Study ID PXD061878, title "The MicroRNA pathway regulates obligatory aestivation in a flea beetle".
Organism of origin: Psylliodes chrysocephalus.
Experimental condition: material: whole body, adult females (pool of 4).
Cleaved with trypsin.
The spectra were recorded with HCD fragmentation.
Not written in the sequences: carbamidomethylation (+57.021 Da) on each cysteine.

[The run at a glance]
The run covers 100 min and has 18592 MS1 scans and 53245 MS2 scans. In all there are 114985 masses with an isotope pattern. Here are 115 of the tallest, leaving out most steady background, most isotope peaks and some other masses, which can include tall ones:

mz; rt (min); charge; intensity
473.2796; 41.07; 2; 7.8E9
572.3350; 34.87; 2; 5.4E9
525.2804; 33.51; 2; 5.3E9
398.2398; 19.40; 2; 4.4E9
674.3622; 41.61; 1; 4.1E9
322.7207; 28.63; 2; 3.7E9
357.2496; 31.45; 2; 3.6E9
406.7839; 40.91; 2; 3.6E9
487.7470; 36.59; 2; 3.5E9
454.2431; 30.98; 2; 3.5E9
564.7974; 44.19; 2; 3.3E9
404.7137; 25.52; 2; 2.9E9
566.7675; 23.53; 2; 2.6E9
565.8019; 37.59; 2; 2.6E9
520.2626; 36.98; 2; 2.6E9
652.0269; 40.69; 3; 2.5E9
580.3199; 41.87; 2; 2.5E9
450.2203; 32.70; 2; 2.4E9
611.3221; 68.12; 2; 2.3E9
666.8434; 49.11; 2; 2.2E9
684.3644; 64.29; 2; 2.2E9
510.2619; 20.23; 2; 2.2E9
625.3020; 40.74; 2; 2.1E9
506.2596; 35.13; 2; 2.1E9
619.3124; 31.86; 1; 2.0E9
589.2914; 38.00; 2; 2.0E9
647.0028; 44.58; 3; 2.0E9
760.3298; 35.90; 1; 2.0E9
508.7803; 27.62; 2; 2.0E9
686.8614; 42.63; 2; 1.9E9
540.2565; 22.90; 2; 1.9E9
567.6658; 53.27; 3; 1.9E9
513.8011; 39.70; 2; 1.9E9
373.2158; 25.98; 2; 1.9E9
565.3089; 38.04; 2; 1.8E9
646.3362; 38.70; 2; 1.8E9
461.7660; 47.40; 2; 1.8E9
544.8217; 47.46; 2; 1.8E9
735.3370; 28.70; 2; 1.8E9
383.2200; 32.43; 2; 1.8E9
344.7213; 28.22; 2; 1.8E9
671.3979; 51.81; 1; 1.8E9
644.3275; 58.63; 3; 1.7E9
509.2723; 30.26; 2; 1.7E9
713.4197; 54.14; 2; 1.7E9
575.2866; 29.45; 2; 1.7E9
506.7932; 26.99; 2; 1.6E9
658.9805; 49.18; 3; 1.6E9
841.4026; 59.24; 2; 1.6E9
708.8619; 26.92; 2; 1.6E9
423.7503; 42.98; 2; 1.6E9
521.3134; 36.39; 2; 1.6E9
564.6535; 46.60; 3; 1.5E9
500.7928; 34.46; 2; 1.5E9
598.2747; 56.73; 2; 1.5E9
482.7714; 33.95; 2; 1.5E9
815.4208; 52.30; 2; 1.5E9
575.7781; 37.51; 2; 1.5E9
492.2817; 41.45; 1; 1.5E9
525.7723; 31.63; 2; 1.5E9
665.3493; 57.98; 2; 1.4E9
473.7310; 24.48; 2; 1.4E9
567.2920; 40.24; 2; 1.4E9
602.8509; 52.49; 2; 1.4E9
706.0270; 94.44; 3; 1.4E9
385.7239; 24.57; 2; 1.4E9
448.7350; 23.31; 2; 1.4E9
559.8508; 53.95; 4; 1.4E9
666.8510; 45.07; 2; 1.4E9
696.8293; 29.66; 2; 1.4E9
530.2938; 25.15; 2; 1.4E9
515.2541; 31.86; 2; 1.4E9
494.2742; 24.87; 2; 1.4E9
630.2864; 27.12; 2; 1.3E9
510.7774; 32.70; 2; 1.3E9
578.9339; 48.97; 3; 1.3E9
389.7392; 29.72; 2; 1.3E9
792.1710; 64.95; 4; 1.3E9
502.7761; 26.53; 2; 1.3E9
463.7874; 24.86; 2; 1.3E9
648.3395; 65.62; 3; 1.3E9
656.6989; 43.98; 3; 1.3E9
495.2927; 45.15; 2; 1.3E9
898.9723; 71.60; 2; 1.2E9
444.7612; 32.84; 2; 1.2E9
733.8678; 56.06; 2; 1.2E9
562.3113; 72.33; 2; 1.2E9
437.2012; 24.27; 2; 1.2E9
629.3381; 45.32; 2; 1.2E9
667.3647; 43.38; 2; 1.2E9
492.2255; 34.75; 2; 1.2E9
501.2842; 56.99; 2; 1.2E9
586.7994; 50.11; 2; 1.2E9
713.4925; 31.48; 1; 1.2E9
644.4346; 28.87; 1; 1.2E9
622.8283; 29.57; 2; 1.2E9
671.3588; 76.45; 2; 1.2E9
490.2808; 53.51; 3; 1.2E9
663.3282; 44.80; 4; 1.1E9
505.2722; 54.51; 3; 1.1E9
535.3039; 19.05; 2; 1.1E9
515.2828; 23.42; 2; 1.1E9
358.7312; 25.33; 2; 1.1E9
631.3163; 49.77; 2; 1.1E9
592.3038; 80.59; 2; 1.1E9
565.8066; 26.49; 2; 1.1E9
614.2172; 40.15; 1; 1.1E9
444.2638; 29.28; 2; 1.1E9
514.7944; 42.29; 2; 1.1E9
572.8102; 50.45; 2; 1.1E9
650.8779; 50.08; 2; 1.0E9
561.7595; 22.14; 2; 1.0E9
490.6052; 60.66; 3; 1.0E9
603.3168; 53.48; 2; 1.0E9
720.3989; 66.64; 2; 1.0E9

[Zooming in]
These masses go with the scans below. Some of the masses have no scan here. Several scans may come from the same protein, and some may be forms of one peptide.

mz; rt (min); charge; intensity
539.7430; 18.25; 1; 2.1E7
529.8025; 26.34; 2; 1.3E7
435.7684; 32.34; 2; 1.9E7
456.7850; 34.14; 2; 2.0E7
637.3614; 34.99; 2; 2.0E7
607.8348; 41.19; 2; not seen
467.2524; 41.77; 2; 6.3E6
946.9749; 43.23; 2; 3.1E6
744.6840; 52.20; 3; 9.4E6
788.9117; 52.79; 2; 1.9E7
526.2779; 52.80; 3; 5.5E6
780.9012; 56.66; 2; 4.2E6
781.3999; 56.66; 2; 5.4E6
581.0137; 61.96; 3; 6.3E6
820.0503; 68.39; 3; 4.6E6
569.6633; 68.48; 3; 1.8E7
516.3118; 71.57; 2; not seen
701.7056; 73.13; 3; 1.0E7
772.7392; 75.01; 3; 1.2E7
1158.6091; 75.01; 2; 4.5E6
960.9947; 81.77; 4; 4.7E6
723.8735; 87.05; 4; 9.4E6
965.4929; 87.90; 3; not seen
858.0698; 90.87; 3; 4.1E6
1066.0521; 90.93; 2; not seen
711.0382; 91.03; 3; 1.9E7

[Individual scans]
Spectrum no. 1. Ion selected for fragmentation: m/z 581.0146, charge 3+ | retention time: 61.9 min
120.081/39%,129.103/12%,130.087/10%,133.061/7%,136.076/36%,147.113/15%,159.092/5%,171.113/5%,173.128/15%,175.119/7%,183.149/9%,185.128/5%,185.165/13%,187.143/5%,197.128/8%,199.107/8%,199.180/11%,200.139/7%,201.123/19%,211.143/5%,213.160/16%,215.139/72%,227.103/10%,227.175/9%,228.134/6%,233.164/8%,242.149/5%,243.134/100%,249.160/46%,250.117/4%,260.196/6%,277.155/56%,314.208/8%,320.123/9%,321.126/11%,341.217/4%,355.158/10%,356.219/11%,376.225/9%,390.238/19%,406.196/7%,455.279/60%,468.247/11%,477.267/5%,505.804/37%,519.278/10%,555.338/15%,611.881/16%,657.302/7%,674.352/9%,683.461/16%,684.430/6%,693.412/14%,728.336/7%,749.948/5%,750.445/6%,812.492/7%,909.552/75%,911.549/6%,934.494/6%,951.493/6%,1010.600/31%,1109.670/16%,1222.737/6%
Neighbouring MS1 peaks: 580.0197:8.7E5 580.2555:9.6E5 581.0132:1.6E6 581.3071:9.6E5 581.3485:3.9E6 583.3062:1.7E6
Leading candidate: LEIYLVTPEGLRPIK [0.99]
Fragment annotation: y1-H2O at 129.103 | y1-NH3 at 130.087 | Imm-Y at 136.076 | y1 at 147.113 | internal GL at 171.113 | internal VT-CO at 173.128 | internal PI-CO at 183.149 | internal LV-CO at 185.165 | internal TP at 199.107 | internal VT at 201.123 | internal PI at 211.143 | internal LV at 213.160 | a2 at 215.139 | internal PE at 227.103 | b2 at 243.134 | internal IY-CO at 249.160 | y2 at 260.196 | internal IY at 277.155 | internal LVT at 314.208 | b3 at 356.219 | internal YLV at 376.225 | internal IYL at 390.238 | internal EIY at 406.196 | y8(2+) at 455.279 | internal YLVT at 477.267 | y9(2+) at 505.804 | b4 at 519.278 | y10(2+) at 555.338 | y11(2+) at 611.881 | y6 at 683.461 | y12(2+) at 693.412 | y13(2+) at 749.948 | y13(2+)+i at 750.445 | y7 at 812.492 | y8 at 909.552 | y9 at 1010.600 | y10 at 1109.670

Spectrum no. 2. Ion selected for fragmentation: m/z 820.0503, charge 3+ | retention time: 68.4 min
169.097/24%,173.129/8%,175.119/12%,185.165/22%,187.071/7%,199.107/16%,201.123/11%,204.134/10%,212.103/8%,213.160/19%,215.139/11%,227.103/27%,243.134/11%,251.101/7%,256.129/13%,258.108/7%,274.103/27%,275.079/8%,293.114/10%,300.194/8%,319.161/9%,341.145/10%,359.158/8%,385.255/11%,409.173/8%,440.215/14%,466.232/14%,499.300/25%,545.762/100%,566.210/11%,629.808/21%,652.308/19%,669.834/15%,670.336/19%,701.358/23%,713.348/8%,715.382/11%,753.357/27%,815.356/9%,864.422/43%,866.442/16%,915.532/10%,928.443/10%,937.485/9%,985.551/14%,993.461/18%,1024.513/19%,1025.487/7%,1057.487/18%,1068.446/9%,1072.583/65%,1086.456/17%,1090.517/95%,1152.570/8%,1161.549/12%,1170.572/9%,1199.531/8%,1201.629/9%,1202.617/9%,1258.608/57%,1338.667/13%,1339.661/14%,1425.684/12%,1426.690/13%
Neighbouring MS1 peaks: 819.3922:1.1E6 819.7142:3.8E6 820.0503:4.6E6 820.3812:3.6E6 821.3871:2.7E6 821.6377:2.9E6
Leading candidate: ITSFESFCGGLPAPEYSDNPLR picked at isotope +1 [0.99]
Fragment annotation: internal PA at 169.097 | y1 at 175.119 | internal PE-CO at 199.107 | internal NP at 212.103 | b2 at 215.139 | internal PE at 227.103 | internal YS at 251.101 | internal CGG at 275.079 | internal EY at 293.114 | y3 at 385.255 | internal DNPL at 440.215 | y4 at 499.300 | y9(2+) at 545.762 | y11(2+) at 629.808 | y6 at 701.358 | y7 at 864.422 | y8 at 993.461 | b10-H2O at 1068.446 | b10 at 1086.456 | y9 at 1090.517 | y10 at 1161.549 | b11 at 1199.531 | y11 at 1258.608

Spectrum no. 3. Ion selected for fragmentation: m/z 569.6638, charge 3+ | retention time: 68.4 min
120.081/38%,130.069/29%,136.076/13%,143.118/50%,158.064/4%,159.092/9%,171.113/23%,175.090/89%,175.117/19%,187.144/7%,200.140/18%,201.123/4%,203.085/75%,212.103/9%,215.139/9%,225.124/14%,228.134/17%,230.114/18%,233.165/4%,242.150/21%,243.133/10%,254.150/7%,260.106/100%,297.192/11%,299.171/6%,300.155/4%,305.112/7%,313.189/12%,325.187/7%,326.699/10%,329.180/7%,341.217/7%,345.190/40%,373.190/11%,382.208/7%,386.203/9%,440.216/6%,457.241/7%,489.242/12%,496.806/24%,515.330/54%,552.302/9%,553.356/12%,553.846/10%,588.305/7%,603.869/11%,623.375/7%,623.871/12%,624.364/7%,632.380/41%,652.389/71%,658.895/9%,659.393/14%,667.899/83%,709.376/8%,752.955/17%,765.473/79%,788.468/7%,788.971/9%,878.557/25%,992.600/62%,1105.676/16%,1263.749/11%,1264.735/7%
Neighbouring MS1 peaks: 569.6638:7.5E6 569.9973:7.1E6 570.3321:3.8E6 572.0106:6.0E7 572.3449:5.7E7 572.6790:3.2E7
Leading candidate: MAGIAGTINILHGLGLR [0.99]
Fragment annotation: internal GI-CO at 143.118 | internal GI at 171.113 | a2 at 175.090 | y1 at 175.117 | internal TI-CO at 187.144 | internal IN-CO at 200.140 | b2 at 203.085 | internal AGT-H2O at 212.103 | internal TI at 215.139 | internal IN at 228.134 | internal AGT at 230.114 | internal AGI at 242.150 | b3 at 260.106 | internal GIAG at 299.171 | internal AGIA at 313.189 | y6(2+) at 326.699 | internal TIN at 329.180 | internal INI at 341.217 | b4 at 373.190 | internal GTIN at 386.203 | y9(2+) at 496.806 | y5 at 515.330 | y11(2+) at 603.869 | y12-H2O(2+) at 623.375 | y12-NH3(2+) at 623.871 | y12(2+) at 632.380 | y6 at 652.389 | y13-H2O(2+) at 658.895 | y13-H2O(2+)+i at 659.393 | y13(2+) at 667.899 | y15(2+) at 752.955 | y7 at 765.473 | y16(2+) at 788.468 | y16(2+)+i at 788.971 | y8 at 878.557 | y9 at 992.600 | y10 at 1105.676 | y12 at 1263.749

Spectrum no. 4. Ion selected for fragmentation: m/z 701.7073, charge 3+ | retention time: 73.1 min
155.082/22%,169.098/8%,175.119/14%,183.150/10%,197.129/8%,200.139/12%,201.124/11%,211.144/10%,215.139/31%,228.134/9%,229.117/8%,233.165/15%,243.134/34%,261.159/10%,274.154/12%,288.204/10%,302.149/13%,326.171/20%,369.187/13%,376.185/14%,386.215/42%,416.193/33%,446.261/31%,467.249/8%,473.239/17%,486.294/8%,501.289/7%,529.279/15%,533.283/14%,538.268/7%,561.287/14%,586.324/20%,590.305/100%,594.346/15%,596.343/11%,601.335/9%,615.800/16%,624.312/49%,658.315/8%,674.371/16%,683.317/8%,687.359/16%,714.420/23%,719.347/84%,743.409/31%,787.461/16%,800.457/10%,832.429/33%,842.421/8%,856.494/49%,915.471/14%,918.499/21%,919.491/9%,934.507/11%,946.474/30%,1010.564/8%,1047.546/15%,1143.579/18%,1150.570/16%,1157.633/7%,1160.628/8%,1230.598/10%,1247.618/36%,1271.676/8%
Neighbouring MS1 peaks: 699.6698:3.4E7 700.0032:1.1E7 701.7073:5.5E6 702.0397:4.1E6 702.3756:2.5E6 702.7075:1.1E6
Leading candidate: AAKPLDFLPGFNLEGFPNR [0.99]
Fragment annotation: internal PG at 155.082 | y1 at 175.119 | internal PL-CO at 183.150 | internal AK at 200.139 | internal LD-CO at 201.124 | internal PL at 211.144 | internal LE-CO at 215.139 | internal NL at 228.134 | internal LD at 229.117 | internal LE at 243.134 | internal PGF at 302.149 | internal PLD at 326.171 | y3-NH3 at 369.187 | y3 at 386.215 | internal PGFN at 416.193 | internal PLDF at 473.239 | internal PGFNL at 529.279 | y4 at 533.283 | y9-H2O(2+) at 538.268 | internal PLDFL at 586.324 | y5 at 590.305 | b6 at 596.343 | y11-NH3(2+) at 615.800 | y11(2+) at 624.312 | internal PGFNLE at 658.315 | y6 at 719.347 | b7 at 743.409 | y7 at 832.429 | b8 at 856.494 | y8 at 946.474 | b10 at 1010.564 | y10 at 1150.570 | b11 at 1157.633 | y11-NH3 at 1230.598 | y11 at 1247.618 | b12 at 1271.676
Looks chimeric with: FLDIDLGPNIMR (2+), giving b2 at 261.159 | b3 at 376.185 | y6 at 687.359 | y8 at 915.471 | y10 at 1143.579

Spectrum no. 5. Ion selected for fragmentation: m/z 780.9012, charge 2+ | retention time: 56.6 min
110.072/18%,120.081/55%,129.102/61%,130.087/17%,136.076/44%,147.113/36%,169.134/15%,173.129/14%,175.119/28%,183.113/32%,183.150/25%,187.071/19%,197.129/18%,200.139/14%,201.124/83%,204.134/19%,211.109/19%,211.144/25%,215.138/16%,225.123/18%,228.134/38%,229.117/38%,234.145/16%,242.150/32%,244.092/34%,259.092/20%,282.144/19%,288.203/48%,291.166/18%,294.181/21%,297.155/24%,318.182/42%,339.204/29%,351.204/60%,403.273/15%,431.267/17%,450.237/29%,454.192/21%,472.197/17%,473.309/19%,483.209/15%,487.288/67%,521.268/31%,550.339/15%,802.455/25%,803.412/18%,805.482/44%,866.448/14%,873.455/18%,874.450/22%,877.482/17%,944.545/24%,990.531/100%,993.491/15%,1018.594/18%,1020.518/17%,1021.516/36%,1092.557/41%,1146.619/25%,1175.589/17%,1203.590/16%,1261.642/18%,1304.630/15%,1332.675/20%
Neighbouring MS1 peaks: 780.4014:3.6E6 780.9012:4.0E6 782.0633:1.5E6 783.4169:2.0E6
Leading candidate: EVADGVGMTVENLVK [0.99]
Fragment annotation: y1-H2O at 129.102 | y1-NH3 at 130.087 | y1 at 147.113 | a2 at 201.124 | b2-H2O at 211.109 | b2 at 229.117 | internal ADG at 244.092 | b3-H2O at 282.144 | b5-H2O at 454.192 | b5 at 472.197 | y4 at 473.309 | y7 at 802.455 | y9 at 990.531 | y11 at 1146.619 | y12 at 1261.642 | y13 at 1332.675

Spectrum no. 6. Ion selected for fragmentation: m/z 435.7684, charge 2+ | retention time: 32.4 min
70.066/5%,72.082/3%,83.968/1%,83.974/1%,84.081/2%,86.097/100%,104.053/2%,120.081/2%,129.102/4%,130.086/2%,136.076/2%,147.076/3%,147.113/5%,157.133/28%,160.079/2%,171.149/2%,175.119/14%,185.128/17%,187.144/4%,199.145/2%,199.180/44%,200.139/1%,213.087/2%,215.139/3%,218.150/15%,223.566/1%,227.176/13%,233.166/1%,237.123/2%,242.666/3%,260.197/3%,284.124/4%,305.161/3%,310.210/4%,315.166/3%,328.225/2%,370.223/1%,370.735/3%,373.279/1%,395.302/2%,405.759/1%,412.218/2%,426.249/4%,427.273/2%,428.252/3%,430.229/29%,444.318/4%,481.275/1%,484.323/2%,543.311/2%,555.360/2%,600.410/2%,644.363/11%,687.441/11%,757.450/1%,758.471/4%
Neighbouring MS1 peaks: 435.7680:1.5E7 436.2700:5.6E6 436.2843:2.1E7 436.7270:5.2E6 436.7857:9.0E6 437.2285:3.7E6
Leading candidate: LLTIPDAK [0.98]
Fragment annotation: Imm-P at 70.066 | Imm-K-NH3 at 84.081 | Imm-L/I at 86.097 | y1-H2O at 129.102 | y1-NH3 at 130.086 | y1 at 147.113 | internal LT-CO at 187.144 | a2 at 199.180 | y2-H2O at 200.139 | internal PD at 213.087 | internal LT at 215.139 | y2 at 218.150 | b2 at 227.176 | internal PDA at 284.124 | b3-H2O at 310.210 | y3-H2O at 315.166 | b3 at 328.225 | y7-H2O(2+) at 370.223 | y4-H2O at 412.218 | y4 at 430.229 | y5 at 543.311 | y6 at 644.363 | y7 at 757.450
Looks chimeric with: LASGVALLK (2+), giving b2 at 185.128 | y2 at 260.197 | y3 at 373.279 | b5 at 428.252 | y4 at 444.318 | y6 at 600.410 | y7 at 687.441

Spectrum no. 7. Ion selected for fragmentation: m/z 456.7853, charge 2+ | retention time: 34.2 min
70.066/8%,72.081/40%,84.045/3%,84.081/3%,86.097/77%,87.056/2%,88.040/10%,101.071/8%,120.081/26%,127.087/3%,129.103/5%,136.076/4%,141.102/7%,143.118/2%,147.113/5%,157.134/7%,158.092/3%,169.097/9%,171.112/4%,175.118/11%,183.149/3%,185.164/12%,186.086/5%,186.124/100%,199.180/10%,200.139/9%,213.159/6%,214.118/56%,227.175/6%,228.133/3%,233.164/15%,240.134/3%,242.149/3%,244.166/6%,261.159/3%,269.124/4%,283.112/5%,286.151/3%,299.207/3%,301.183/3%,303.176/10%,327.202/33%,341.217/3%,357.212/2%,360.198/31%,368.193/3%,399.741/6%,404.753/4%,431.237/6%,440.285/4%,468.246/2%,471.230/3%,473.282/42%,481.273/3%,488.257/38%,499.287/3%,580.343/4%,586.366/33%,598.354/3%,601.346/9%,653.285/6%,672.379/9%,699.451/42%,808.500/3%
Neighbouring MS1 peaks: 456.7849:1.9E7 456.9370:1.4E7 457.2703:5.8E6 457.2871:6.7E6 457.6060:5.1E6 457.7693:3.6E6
Leading candidate: NVLILGAGR [0.99]
Fragment annotation: Imm-V at 72.081 | Imm-L/I at 86.097 | a1 at 87.056 | internal LG-CO at 143.118 | y1-NH3 at 158.092 | internal LG at 171.112 | y1 at 175.118 | internal VL-CO at 185.164 | internal GAG at 186.086 | a2 at 186.124 | internal LI-CO at 199.180 | internal VL at 213.159 | b2 at 214.118 | internal LI at 227.175 | internal LGA at 242.149 | y3-NH3 at 286.151 | a3 at 299.207 | y3 at 303.176 | b3 at 327.202 | y4 at 360.198 | b4 at 440.285 | y5 at 473.282 | y6 at 586.366 | y7 at 699.451

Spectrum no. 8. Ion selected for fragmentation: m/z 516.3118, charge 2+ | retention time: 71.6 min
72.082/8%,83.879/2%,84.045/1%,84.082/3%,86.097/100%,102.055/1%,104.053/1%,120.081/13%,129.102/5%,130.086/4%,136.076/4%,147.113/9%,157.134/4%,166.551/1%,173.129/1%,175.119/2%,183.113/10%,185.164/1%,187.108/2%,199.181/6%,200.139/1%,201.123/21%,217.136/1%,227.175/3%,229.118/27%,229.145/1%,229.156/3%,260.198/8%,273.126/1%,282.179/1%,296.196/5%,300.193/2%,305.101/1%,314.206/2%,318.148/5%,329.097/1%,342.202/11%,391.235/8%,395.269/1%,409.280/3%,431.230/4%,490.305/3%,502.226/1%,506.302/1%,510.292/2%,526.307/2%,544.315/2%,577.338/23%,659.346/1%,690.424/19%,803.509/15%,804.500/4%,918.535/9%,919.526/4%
Leading candidate: LDLLSVMIK [0.99]
Fragment annotation: Imm-V at 72.082 | Imm-K-NH3 at 84.082 | Imm-L/I at 86.097 | Imm-M at 104.053 | y1-H2O at 129.102 | y1-NH3 at 130.086 | y1 at 147.113 | internal SV at 187.108 | internal LL-CO at 199.181 | a2 at 201.123 | internal LL at 227.175 | b2 at 229.118 | y2 at 260.198 | internal LSV-H2O at 282.179 | internal LSV at 300.193 | a3 at 314.206 | internal SVM at 318.148 | b3 at 342.202 | y3 at 391.235 | internal LSVM at 431.230 | y4 at 490.305 | y5 at 577.338 | y6 at 690.424 | y7 at 803.509 | y8 at 918.535

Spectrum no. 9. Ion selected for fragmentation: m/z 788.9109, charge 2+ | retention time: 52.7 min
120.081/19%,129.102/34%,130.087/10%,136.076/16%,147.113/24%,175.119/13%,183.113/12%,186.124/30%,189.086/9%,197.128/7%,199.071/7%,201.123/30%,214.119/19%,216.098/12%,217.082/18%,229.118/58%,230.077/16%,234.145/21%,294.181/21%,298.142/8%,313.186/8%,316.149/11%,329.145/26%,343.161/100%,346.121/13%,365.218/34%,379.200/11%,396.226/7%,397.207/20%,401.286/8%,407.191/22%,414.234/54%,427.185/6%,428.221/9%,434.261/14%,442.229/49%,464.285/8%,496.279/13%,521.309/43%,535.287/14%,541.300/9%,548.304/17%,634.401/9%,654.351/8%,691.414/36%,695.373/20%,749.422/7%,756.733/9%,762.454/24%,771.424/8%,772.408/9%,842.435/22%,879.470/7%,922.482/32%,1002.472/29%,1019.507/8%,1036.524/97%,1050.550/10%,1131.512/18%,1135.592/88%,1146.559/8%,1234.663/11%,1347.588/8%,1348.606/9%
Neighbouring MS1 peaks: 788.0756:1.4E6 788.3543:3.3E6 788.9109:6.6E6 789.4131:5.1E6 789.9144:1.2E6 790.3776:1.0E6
Leading candidate: LDNVVNCAGIGVAFK [0.99]
Fragment annotation: Imm-F at 120.081 | y1-H2O at 129.102 | y1-NH3 at 130.087 | y1 at 147.113 | internal NV-CO at 186.124 | a2 at 201.123 | internal NV at 214.119 | b2 at 229.118 | internal DN at 230.077 | y2 at 294.181 | internal NVV at 313.186 | internal DNV at 329.145 | b3 at 343.161 | y3 at 365.218 | a4 at 414.234 | b4 at 442.229 | y4 at 464.285 | y5 at 521.309 | b5 at 541.300 | y7 at 691.414 | y8 at 762.454 | y9 at 922.482 | y10-NH3 at 1019.507 | y10 at 1036.524 | y11 at 1135.592 | y12 at 1234.663

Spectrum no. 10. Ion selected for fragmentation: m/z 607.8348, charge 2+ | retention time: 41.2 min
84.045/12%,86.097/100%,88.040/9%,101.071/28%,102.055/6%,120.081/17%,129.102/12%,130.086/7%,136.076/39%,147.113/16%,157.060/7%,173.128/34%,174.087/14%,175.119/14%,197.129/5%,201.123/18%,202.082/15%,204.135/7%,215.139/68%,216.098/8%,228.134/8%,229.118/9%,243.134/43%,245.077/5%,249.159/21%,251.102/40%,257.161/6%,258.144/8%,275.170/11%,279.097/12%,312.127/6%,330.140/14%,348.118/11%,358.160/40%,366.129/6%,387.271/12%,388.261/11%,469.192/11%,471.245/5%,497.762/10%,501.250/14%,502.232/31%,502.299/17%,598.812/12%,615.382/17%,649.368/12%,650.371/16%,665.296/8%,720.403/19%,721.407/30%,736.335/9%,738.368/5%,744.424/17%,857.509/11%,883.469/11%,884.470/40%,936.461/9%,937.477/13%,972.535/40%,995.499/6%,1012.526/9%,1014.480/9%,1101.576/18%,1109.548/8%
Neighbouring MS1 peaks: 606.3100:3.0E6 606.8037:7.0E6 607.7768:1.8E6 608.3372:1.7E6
Leading candidate: LEDQIDLLQK [0.85] or LEDIQDLLQK [0.05]
Fragment annotation for the leading candidate: Imm-E-H2O at 84.045 | Imm-L/I at 86.097 | Imm-D at 88.040 | Imm-Q at 101.071 | Imm-E at 102.055 | y1-H2O at 129.102 | y1-NH3 at 130.086 | y1 at 147.113 | a2 at 215.139 | b2 at 243.134 | y2-H2O at 257.161 | y2-NH3 at 258.144 | y2 at 275.170 | b3 at 358.160 | b4-NH3 at 469.192 | y7 at 857.509 | y8 at 972.535 | y9 at 1101.576

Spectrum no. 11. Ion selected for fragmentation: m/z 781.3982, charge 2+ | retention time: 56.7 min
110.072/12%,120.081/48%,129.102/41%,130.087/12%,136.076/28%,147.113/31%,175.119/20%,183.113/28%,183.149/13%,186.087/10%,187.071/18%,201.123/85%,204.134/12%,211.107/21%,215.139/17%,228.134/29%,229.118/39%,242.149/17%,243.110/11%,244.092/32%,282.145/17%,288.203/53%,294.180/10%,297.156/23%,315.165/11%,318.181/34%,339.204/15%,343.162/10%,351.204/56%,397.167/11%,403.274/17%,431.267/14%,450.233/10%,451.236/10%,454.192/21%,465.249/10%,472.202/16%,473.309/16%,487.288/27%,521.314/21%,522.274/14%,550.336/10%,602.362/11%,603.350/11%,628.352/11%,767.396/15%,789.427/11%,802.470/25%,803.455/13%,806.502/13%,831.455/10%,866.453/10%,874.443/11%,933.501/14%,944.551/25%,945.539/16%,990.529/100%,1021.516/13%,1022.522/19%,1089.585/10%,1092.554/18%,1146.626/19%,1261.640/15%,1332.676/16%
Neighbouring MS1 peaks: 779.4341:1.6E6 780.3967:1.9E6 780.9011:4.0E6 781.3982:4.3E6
Leading candidate: EVADGVGMTVENLVK picked at isotope +1 [0.99]
Fragment annotation: y1-H2O at 129.102 | y1-NH3 at 130.087 | y1 at 147.113 | a2 at 201.123 | b2-H2O at 211.107 | b2 at 229.118 | internal ADG at 244.092 | b3-H2O at 282.145 | internal VEN at 343.162 | b4-H2O at 397.167 | b5-H2O at 454.192 | b5 at 472.202 | y4 at 473.309 | y5 at 602.362 | y7 at 802.470 | y8 at 933.501 | y9 at 990.529 | y10 at 1089.585 | y11 at 1146.626 | y12 at 1261.640 | y13 at 1332.676

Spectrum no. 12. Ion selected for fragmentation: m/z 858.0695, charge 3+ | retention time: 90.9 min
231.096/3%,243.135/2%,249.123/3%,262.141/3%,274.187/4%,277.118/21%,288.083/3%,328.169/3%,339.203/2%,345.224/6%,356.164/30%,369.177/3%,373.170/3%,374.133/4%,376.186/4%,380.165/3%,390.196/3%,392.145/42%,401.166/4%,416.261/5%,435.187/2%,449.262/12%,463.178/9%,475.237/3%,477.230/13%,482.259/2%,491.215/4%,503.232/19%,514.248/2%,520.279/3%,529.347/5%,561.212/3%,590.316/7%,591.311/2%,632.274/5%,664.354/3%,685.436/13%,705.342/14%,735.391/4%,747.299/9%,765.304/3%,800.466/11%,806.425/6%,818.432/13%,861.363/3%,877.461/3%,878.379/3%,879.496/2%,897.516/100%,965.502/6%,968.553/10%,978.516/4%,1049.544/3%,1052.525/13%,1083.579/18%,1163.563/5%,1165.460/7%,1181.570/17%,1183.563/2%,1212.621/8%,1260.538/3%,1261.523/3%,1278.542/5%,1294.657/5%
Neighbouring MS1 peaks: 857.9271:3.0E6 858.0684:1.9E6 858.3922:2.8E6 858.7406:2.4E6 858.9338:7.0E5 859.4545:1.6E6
Leading candidate: TENSEGFIDGDLIESFLDLSQDK [0.99]
Fragment annotation: b2 at 231.096 | y2 at 262.141 | internal DGD at 288.083 | y3-NH3 at 373.170 | internal FID at 376.186 | y3 at 390.196 | internal IDGD at 401.166 | y4 at 477.230 | b5 at 561.212 | y5 at 590.316 | y6 at 705.342 | b7-H2O at 747.299 | b7 at 765.304 | y7 at 818.432 | b8-NH3 at 861.363 | b8 at 878.379 | y8 at 965.502 | y9 at 1052.525 | y10-H2O at 1163.563 | b11 at 1165.460 | y10 at 1181.570 | b12-H2O at 1260.538 | b12-NH3 at 1261.523 | b12 at 1278.542 | y11 at 1294.657

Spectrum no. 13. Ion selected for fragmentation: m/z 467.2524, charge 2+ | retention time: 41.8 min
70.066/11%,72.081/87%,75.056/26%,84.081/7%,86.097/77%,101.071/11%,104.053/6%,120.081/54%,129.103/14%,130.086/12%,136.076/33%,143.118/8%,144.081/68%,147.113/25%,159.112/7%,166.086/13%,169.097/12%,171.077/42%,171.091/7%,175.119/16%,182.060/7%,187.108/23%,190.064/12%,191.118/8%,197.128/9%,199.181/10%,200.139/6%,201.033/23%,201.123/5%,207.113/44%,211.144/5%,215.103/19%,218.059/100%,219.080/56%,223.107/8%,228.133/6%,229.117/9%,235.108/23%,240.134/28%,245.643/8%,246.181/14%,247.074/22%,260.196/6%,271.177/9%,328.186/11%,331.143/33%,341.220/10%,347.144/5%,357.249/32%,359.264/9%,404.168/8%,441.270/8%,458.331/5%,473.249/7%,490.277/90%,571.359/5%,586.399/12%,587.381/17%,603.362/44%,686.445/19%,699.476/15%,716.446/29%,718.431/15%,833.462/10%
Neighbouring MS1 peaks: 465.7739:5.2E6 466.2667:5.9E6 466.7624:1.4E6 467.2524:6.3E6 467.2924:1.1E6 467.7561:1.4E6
Leading candidate: GCILPFAR [0.98]
Fragment annotation: Imm-P at 70.066 | Imm-L/I at 86.097 | Imm-F at 120.081 | y1 at 175.119 | a2 at 190.064 | b2 at 218.059 | y4(2+) at 245.643 | b3 at 331.143 | y4-NH3 at 473.249 | y4 at 490.277 | y5 at 603.362 | y6 at 716.446

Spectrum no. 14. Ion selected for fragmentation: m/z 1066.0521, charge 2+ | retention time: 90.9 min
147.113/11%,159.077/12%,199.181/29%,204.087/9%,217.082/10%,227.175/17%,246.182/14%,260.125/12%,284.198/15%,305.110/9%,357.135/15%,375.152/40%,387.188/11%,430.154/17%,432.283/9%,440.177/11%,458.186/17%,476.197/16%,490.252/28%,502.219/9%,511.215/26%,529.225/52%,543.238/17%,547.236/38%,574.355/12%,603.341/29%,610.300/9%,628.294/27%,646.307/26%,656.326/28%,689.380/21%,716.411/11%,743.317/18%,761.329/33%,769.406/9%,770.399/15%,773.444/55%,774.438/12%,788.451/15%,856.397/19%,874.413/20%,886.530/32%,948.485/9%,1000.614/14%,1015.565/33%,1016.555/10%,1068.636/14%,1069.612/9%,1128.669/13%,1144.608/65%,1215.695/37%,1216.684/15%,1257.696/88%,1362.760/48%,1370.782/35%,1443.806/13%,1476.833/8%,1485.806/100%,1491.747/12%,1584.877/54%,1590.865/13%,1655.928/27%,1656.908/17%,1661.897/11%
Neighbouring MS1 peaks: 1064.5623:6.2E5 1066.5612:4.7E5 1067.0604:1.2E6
Leading candidate: TGTDTAVDILEELGLLDEVK [0.99]
Fragment annotation: y1 at 147.113 | b2 at 159.077 | internal IL-CO at 199.181 | internal TD at 217.082 | internal IL at 227.175 | y2 at 246.182 | b3 at 260.125 | internal LGL at 284.198 | b4-H2O at 357.135 | b4 at 375.152 | internal DTAV at 387.188 | b5-H2O at 458.186 | b5 at 476.197 | y4 at 490.252 | b6-H2O at 529.225 | b6 at 547.236 | y5 at 603.341 | b7-H2O at 628.294 | b7 at 646.307 | y6 at 716.411 | b8-H2O at 743.317 | b8 at 761.329 | y7 at 773.444 | b9-H2O at 856.397 | b9 at 874.413 | y8 at 886.530 | y9 at 1015.565 | y10 at 1144.608 | y11 at 1257.696 | y12 at 1370.782 | y13 at 1485.806 | y14 at 1584.877 | y15 at 1655.928

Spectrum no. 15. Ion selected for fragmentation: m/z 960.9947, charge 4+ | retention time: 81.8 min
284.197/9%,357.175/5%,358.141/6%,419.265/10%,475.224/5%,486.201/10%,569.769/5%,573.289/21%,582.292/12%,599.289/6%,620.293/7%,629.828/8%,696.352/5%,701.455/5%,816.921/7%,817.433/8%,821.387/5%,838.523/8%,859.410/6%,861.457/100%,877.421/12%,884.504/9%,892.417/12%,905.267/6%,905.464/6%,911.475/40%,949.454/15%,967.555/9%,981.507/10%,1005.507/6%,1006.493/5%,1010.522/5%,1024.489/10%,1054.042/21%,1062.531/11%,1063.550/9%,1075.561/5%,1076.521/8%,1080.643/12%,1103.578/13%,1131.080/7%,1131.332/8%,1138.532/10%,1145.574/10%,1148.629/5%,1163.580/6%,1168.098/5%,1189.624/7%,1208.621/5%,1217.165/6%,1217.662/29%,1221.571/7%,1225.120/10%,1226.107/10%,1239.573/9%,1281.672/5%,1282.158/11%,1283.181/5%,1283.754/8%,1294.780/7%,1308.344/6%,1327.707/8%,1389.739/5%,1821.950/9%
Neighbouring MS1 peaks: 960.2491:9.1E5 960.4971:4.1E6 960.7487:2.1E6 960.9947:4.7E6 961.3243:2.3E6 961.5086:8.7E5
Leading candidate: GLHEAAQNAGITILNEVGLDPGIDHLLALECIEDVK picked at isotope +3 [0.75] or GLHEAAQNAGITILN(deam)EVGLDPGIDHLLALECIEDVK picked at isotope +2 [0.15]
Fragment annotation for the leading candidate: internal LNE at 357.175 | b10(2+) at 475.224 | b12-H2O(2+) at 573.289 | b12(2+) at 582.292 | b13-H2O(2+) at 629.828 | b16(2+) at 816.921 | b8 at 821.387 | b9 at 892.417 | y16(2+) at 911.475 | b10 at 949.454 | y8 at 1005.507 | y19(2+) at 1054.042 | b11 at 1062.531 | y9 at 1076.521 | y20(2+) at 1103.578 | b12-H2O at 1145.574 | b12 at 1163.580 | y21(2+) at 1168.098 | y10 at 1189.624 | y22(2+) at 1225.120 | y23(2+) at 1281.672 | b14 at 1389.739 | y16 at 1821.950

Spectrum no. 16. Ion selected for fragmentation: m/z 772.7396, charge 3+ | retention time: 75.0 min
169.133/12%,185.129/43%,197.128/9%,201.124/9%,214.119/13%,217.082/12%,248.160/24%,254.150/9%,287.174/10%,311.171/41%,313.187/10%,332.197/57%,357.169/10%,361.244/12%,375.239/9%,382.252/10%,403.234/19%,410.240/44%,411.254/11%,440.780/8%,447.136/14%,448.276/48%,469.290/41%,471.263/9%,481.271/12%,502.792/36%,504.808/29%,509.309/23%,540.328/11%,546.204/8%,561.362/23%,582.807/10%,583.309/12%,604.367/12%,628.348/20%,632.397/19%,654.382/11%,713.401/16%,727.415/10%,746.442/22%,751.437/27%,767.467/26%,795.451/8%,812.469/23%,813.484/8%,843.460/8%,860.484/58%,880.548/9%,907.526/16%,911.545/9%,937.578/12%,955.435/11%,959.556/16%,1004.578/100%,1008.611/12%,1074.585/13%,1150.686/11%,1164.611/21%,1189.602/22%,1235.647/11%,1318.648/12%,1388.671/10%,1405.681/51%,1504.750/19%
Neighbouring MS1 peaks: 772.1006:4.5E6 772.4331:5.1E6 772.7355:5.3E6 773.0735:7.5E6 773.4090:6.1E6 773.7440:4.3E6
Leading candidate: AIFAPVNVVSEDDVNNALSLTK [0.99]
Fragment annotation: internal PV-CO at 169.133 | b2 at 185.129 | internal PV at 197.128 | internal LS at 201.124 | internal VN at 214.119 | internal SE at 217.082 | y2 at 248.160 | internal PVN at 311.171 | internal VNV at 313.187 | b3 at 332.197 | y3 at 361.244 | a4 at 375.239 | b4 at 403.234 | internal PVNV at 410.240 | internal SEDD at 447.136 | y4 at 448.276 | internal PVNVV at 509.309 | y5 at 561.362 | y6 at 632.397 | b7 at 713.401 | y7 at 746.442 | b8 at 812.469 | y8-NH3 at 843.460 | y8 at 860.484 | b9 at 911.545 | y9 at 959.556 | y10 at 1074.585 | y11 at 1189.602 | y12 at 1318.648 | y13 at 1405.681 | y14 at 1504.750

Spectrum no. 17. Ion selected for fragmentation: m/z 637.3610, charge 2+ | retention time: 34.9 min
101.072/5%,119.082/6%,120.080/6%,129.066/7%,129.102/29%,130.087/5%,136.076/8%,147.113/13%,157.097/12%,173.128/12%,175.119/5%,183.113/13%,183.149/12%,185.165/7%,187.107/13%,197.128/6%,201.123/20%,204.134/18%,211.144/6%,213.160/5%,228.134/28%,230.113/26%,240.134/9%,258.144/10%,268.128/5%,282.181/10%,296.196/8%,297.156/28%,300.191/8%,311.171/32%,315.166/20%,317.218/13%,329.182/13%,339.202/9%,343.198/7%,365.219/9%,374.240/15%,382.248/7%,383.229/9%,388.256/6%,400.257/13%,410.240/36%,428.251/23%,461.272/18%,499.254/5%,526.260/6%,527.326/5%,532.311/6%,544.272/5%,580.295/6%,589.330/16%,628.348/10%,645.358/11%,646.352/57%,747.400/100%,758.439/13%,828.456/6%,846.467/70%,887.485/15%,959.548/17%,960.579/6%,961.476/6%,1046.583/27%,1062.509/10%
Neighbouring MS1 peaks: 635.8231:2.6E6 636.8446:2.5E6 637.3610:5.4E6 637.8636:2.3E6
Leading candidate: GAVSLVTGGASGLGK [0.99]
Fragment annotation: a2 at 101.072 | b2 at 129.066 | y1-H2O at 129.102 | y1-NH3 at 130.087 | y1 at 147.113 | internal SL-CO at 173.128 | internal SL-H2O at 183.113 | internal LV-CO at 185.165 | y2-NH3 at 187.107 | internal SL at 201.123 | y2 at 204.134 | internal LV at 213.160 | b3 at 228.134 | internal AVS-H2O at 240.134 | internal AVS at 258.144 | b4-H2O at 297.156 | y3-NH3 at 300.191 | b4 at 315.166 | y3 at 317.218 | internal ASGL at 329.182 | y4 at 374.240 | a5 at 400.257 | b5-H2O at 410.240 | b5 at 428.251 | y5 at 461.272 | y6 at 532.311 | y7 at 589.330 | parent-H2O(2+) at 628.348 | y8 at 646.352 | y9 at 747.400 | y10-H2O at 828.456 | y10 at 846.467 | y11 at 959.548 | y12 at 1046.583

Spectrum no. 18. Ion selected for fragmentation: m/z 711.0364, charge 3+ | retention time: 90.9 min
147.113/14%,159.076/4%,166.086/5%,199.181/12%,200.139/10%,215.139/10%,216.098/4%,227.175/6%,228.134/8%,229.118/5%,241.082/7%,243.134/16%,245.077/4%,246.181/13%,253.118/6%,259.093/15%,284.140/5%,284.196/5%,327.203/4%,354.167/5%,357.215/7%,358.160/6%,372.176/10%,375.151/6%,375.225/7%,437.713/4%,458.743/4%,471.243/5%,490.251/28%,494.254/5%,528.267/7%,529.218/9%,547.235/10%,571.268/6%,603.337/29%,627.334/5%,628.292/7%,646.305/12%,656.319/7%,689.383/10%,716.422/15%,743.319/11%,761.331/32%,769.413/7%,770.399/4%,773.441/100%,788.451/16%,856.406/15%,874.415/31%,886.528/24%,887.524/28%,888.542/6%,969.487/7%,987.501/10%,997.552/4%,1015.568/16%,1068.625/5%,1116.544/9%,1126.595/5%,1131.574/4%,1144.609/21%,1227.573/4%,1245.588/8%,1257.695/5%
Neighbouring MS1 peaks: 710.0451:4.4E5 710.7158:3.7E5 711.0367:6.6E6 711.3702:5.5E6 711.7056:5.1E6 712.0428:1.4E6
Same neutral mass as scan 14, in a different charge state and at about the same time. Shared peaks include that scan's y4, y5, y6, y7, y8, y9, y10 and y11.
Leading candidate: TGTDTAVDILEELGLLDEVK [0.99]
Fragment annotation: y1 at 147.113 | b2 at 159.076 | internal LE-CO at 215.139 | internal DI at 229.118 | internal EE-H2O at 241.082 | internal LE at 243.134 | internal DE at 245.077 | y2 at 246.181 | internal EE at 259.093 | internal LEE-H2O at 354.167 | y3-H2O at 357.215 | internal LDE at 358.160 | internal LEE at 372.176 | b4 at 375.151 | y3 at 375.225 | internal DILE at 471.243 | y4 at 490.251 | b6 at 547.235 | y5 at 603.337 | b7-H2O at 628.292 | b7 at 646.305 | y6 at 716.422 | b8-H2O at 743.319 | b8 at 761.331 | y7 at 773.441 | b9-H2O at 856.406 | b9 at 874.415 | y8 at 886.528 | b10-H2O at 969.487 | b10 at 987.501 | y9-H2O at 997.552 | y9 at 1015.568 | b11 at 1116.544 | y10-H2O at 1126.595 | y10 at 1144.609 | b12-H2O at 1227.573 | b12 at 1245.588 | y11 at 1257.695
Looks chimeric with: IIGADADIFSQIVVDAATAIK (3+), giving b2 at 227.175 | b3 at 284.196 | y7 at 689.383 | b8 at 769.413 | y8 at 788.451 | y9 at 887.524 | b11 at 1131.574

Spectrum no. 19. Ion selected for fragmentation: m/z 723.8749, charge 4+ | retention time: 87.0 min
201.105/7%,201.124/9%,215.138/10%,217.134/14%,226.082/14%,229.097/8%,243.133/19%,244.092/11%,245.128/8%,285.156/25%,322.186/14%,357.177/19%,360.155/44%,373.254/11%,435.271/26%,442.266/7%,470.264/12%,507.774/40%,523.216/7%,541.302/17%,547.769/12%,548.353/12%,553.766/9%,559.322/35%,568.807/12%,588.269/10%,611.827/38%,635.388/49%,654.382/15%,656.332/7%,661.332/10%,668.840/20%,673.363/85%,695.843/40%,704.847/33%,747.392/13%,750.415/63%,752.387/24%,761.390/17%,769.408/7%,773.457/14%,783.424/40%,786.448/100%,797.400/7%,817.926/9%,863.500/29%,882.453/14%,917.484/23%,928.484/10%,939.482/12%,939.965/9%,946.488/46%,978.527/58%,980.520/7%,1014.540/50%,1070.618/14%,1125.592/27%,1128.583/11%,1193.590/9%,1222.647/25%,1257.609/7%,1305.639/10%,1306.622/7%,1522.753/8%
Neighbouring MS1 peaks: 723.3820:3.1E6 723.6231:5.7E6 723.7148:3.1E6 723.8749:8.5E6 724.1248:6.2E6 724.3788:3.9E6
Leading candidate: LGNPDEFAHLVQSIIENPMLNGEVVR picked at isotope +1 [0.99]
Fragment annotation: internal SI at 201.124 | internal IE-CO at 215.138 | internal EN-H2O at 226.082 | internal IE at 243.133 | internal EN at 244.092 | b3 at 285.156 | internal AHL at 322.186 | internal IEN at 357.177 | y3 at 373.254 | internal QSII at 442.266 | internal IIEN at 470.264 | y9(2+) at 507.774 | b10(2+) at 547.769 | y5 at 559.322 | y6-NH3 at 656.332 | b12(2+) at 661.332 | y6 at 673.363 | b13-H2O(2+) at 695.843 | b13(2+) at 704.847 | b14-H2O(2+) at 752.387 | b14(2+) at 761.390 | y7 at 786.448 | b15(2+) at 817.926 | b16(2+) at 882.453 | y8 at 917.484 | b17(2+) at 939.482 | y9 at 1014.540 | y10 at 1128.583 | b11 at 1193.590

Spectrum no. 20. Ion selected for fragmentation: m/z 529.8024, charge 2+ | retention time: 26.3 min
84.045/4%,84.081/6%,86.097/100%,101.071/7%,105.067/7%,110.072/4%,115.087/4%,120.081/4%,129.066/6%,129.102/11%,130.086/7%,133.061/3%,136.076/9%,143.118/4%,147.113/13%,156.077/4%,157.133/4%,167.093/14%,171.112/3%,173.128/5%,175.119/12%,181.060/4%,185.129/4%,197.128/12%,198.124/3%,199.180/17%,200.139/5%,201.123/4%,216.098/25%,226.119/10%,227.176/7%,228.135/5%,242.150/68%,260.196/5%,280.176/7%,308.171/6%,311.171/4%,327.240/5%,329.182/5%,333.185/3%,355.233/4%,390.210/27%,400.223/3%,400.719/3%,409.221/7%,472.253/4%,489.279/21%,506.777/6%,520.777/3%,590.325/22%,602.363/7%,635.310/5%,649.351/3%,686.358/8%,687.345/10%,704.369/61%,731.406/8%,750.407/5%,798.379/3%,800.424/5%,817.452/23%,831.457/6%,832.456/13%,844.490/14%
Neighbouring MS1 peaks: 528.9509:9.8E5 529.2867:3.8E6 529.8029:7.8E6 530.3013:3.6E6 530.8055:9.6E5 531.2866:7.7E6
Leading candidate: GALLNTVGSAR [0.99]
Fragment annotation: Imm-L/I at 86.097 | a2 at 101.071 | b2 at 129.066 | internal AL-CO at 157.133 | internal TV-CO at 173.128 | y1 at 175.119 | internal AL at 185.129 | internal LL-CO at 199.180 | internal LN-CO at 200.139 | internal TV at 201.123 | internal NT at 216.098 | internal LL at 227.176 | internal LN at 228.135 | b3 at 242.150 | internal LNT-H2O at 311.171 | a4 at 327.240 | internal LNT at 329.182 | y3 at 333.185 | b4 at 355.233 | y4 at 390.210 | y8-H2O(2+) at 400.223 | y8-NH3(2+) at 400.719 | y5-NH3 at 472.253 | y5 at 489.279 | y6 at 590.325 | y7-H2O at 686.358 | y7-NH3 at 687.345 | y7 at 704.369 | y8-NH3 at 800.424 | y8 at 817.452

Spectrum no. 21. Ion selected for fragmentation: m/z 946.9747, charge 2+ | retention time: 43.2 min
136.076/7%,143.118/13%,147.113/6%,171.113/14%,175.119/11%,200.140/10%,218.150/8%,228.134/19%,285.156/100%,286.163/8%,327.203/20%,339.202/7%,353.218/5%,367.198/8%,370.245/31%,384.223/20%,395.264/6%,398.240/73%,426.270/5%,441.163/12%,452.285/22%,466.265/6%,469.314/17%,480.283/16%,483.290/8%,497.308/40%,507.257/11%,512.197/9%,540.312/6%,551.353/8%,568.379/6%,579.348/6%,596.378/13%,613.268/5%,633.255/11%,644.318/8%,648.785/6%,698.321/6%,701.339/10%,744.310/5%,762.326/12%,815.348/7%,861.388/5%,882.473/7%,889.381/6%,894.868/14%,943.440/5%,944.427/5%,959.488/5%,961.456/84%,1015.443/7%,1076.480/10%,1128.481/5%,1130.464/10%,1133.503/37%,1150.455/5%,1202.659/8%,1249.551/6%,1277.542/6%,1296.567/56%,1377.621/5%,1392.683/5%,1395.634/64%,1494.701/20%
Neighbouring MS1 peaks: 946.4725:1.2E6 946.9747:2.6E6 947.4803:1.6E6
Leading candidate: GINLVVYGDPYGHSAMAK picked at isotope +1 [0.99]
Fragment annotation: Imm-Y at 136.076 | a2 at 143.118 | y1 at 147.113 | b2 at 171.113 | y2-H2O at 200.140 | y2 at 218.150 | internal IN at 228.134 | b3 at 285.156 | internal NLV at 327.203 | a4 at 370.245 | b4 at 398.240 | internal NLVV at 426.270 | a5 at 469.314 | b5-NH3 at 480.283 | b5 at 497.308 | y5 at 507.257 | a6 at 568.379 | b6-NH3 at 579.348 | b6 at 596.378 | y6 at 644.318 | y12(2+) at 648.785 | y13(2+) at 698.321 | y7 at 701.339 | y9-H2O at 943.440 | y9-NH3 at 944.427 | y9 at 961.456 | y10 at 1076.480 | y11 at 1133.503 | y12 at 1296.567 | y13-H2O at 1377.621 | y13 at 1395.634 | y14 at 1494.701

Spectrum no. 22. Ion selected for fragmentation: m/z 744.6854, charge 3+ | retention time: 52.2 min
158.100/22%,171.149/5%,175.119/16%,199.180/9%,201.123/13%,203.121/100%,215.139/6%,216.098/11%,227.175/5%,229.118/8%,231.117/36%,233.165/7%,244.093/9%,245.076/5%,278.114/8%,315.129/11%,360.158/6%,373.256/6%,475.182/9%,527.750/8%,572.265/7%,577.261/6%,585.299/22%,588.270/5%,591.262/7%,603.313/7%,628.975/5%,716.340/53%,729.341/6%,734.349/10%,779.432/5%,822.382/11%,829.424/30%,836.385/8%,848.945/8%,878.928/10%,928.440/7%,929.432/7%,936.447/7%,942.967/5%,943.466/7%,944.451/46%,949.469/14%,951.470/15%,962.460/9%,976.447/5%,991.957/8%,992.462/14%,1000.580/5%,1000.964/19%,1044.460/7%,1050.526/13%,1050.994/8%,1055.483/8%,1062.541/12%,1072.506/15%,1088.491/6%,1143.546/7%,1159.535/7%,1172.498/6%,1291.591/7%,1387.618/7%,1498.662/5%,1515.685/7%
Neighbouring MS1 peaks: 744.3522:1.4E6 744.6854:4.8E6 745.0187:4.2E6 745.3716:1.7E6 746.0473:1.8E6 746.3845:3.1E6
Leading candidate: SQMHEVGQFHVGDMINVFR picked at isotope +1 [0.85] or anything else [0.15]
Fragment annotation: y1 at 175.119 | b2 at 216.098 | y10-H2O(2+) at 585.299 | b10(2+) at 591.262 | y16(3+) at 628.975 | y6 at 779.432 | y16(2+) at 942.967 | y16(2+)+i at 943.466 | y8 at 951.470 | b9 at 1044.460 | y9 at 1050.526 | y18(2+) at 1072.506

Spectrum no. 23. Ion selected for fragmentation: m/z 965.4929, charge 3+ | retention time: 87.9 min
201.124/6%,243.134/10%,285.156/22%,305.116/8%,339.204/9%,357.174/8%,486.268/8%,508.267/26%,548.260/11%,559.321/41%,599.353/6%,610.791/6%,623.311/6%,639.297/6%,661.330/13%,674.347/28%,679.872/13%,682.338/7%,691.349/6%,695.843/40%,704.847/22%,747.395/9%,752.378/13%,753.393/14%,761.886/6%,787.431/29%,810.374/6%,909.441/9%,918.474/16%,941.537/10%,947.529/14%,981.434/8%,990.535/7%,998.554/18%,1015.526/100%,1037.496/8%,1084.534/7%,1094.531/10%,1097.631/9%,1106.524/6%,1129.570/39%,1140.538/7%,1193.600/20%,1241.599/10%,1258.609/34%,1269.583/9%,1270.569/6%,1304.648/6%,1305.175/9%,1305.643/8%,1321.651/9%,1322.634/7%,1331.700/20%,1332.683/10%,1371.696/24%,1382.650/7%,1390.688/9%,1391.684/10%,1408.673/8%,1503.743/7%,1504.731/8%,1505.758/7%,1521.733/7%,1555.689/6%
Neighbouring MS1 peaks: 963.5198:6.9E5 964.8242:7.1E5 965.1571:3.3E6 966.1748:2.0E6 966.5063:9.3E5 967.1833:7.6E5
Leading candidate: LGNPDEFAHLVQSIIENPMLN(deam)GEVVR picked at isotope +2 [0.80] or anything else [0.20]
Fragment annotation: internal SI at 201.124 | internal IE at 243.134 | b3 at 285.156 | internal IEN at 357.174 | y9(2+) at 508.267 | y5 at 559.321 | b12(2+) at 661.330 | y6 at 674.347 | b13-H2O(2+) at 695.843 | b13(2+) at 704.847 | b14-H2O(2+) at 752.378 | y7 at 787.431 | y8 at 918.474 | b9 at 981.434 | y9 at 1015.526 | b10 at 1094.531 | y10 at 1129.570 | b11 at 1193.600 | y11 at 1258.609 | y23(2+) at 1304.648 | b12 at 1321.651 | y12 at 1371.696 | b13-H2O at 1390.688 | b13-H2O+i at 1391.684 | b13 at 1408.673 | b14-NH3 at 1504.731

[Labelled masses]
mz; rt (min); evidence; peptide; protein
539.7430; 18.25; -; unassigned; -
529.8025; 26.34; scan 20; GALLNTVGSAR; Saccharopine dehydrogenase (NAD(+), L-glutamate-forming) (A0A9P0CQT4)
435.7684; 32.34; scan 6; LLTIPDAK; Saccharopine dehydrogenase (NAD(+), L-glutamate-forming) (A0A9P0CQT4)
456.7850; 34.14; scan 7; NVLILGAGR; Saccharopine dehydrogenase (NAD(+), L-glutamate-forming) (A0A9P0CQT4)
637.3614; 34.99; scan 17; GAVSLVTGGASGLGK; 3-hydroxyacyl-CoA dehydrogenase type-2 (A0A9P0D7C0)
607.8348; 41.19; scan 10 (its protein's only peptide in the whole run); LEDQIDLLQK; ZP domain-containing protein (A0A9P0GM36) (rests on one peptide)
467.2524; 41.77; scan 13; GCILPFAR; Saccharopine dehydrogenase (NAD(+), L-glutamate-forming) (A0A9P0CQT4)
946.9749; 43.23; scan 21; GINLVVYGDPYGHSAMAK picked at isotope +1; Saccharopine dehydrogenase (NAD(+), L-glutamate-forming) (A0A9P0CQT4)
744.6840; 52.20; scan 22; SQMHEVGQFHVGDMINVFR picked at isotope +1; DNA damage-binding protein 1 (A0A9P0GG15)
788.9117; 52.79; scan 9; LDNVVNCAGIGVAFK; 3-hydroxyacyl-CoA dehydrogenase type-2 (A0A9P0D7C0)
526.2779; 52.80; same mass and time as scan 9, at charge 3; LDNVVNCAGIGVAFK; 3-hydroxyacyl-CoA dehydrogenase type-2 (A0A9P0D7C0)
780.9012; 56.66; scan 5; EVADGVGMTVENLVK; DNA damage-binding protein 1 (A0A9P0GG15)
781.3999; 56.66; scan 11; EVADGVGMTVENLVK picked at isotope +1; DNA damage-binding protein 1 (A0A9P0GG15)
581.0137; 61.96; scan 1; LEIYLVTPEGLRPIK; DNA damage-binding protein 1 (A0A9P0GG15)
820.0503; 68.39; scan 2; ITSFESFCGGLPAPEYSDNPLR picked at isotope +1; Saccharopine dehydrogenase (NAD(+), L-glutamate-forming) (A0A9P0CQT4)
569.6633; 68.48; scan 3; MAGIAGTINILHGLGLR; Saccharopine dehydrogenase (NAD(+), L-glutamate-forming) (A0A9P0CQT4)
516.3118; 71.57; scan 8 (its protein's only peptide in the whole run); LDLLSVMIK; UBC core domain-containing protein (A0A9P0GBR6) (rests on one peptide)
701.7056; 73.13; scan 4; AAKPLDFLPGFNLEGFPNR; Saccharopine dehydrogenase (NAD(+), L-glutamate-forming) (A0A9P0CQT4)
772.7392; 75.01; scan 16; AIFAPVNVVSEDDVNNALSLTK; 3-hydroxyacyl-CoA dehydrogenase type-2 (A0A9P0D7C0)
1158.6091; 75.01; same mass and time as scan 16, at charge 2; AIFAPVNVVSEDDVNNALSLTK; 3-hydroxyacyl-CoA dehydrogenase type-2 (A0A9P0D7C0)
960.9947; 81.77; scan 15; GLHEAAQNAGITILNEVGLDPGIDHLLALECIEDVK picked at isotope +3 (uncertain); Saccharopine dehydrogenase (NAD(+), L-glutamate-forming) (A0A9P0CQT4)
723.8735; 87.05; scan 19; LGNPDEFAHLVQSIIENPMLNGEVVR picked at isotope +1; 3-hydroxyacyl-CoA dehydrogenase type-2 (A0A9P0D7C0)
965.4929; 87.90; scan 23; LGNPDEFAHLVQSIIENPMLN(deam)GEVVR picked at isotope +2 (uncertain); 3-hydroxyacyl-CoA dehydrogenase type-2 (A0A9P0D7C0), if the peptide is right
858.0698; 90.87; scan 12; TENSEGFIDGDLIESFLDLSQDK; DNA damage-binding protein 1 (A0A9P0GG15)
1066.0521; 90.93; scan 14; TGTDTAVDILEELGLLDEVK; Saccharopine dehydrogenase (NAD(+), L-glutamate-forming) (A0A9P0CQT4)
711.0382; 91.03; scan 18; TGTDTAVDILEELGLLDEVK; Saccharopine dehydrogenase (NAD(+), L-glutamate-forming) (A0A9P0CQT4)

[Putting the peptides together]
- Scans 1, 5, 11, 12 and 22: 4 peptides of DNA damage-binding protein 1 (PSYICH_LOCUS14499, A0A9P0GG15). These scans cover residues 39-53, 995-1013, 1087-1109 and 1112-1126 of its 1135 residues.
- Scans 2, 3, 4, 6, 7, 13, 14, 15, 18, 20 and 21: 10 peptides of Saccharopine dehydrogenase (NAD(+), L-glutamate-forming) (PSYICH_LOCUS3870, A0A9P0CQT4). These scans cover residues 154-170, 320-327, 487-495, 591-626, 632-653, 662-672, 691-709, 794-813, 861-878 and 900-907 of its 931 residues.
- Scans 9, 16, 17 and 19: 4 peptides of 3-hydroxyacyl-CoA dehydrogenase type-2 (PSYICH_LOCUS13078, A0A9P0D7C0). These scans cover residues 55-69, 104-125, 131-145 and 273-298 of its 307 residues. Scan 23 may belong here too.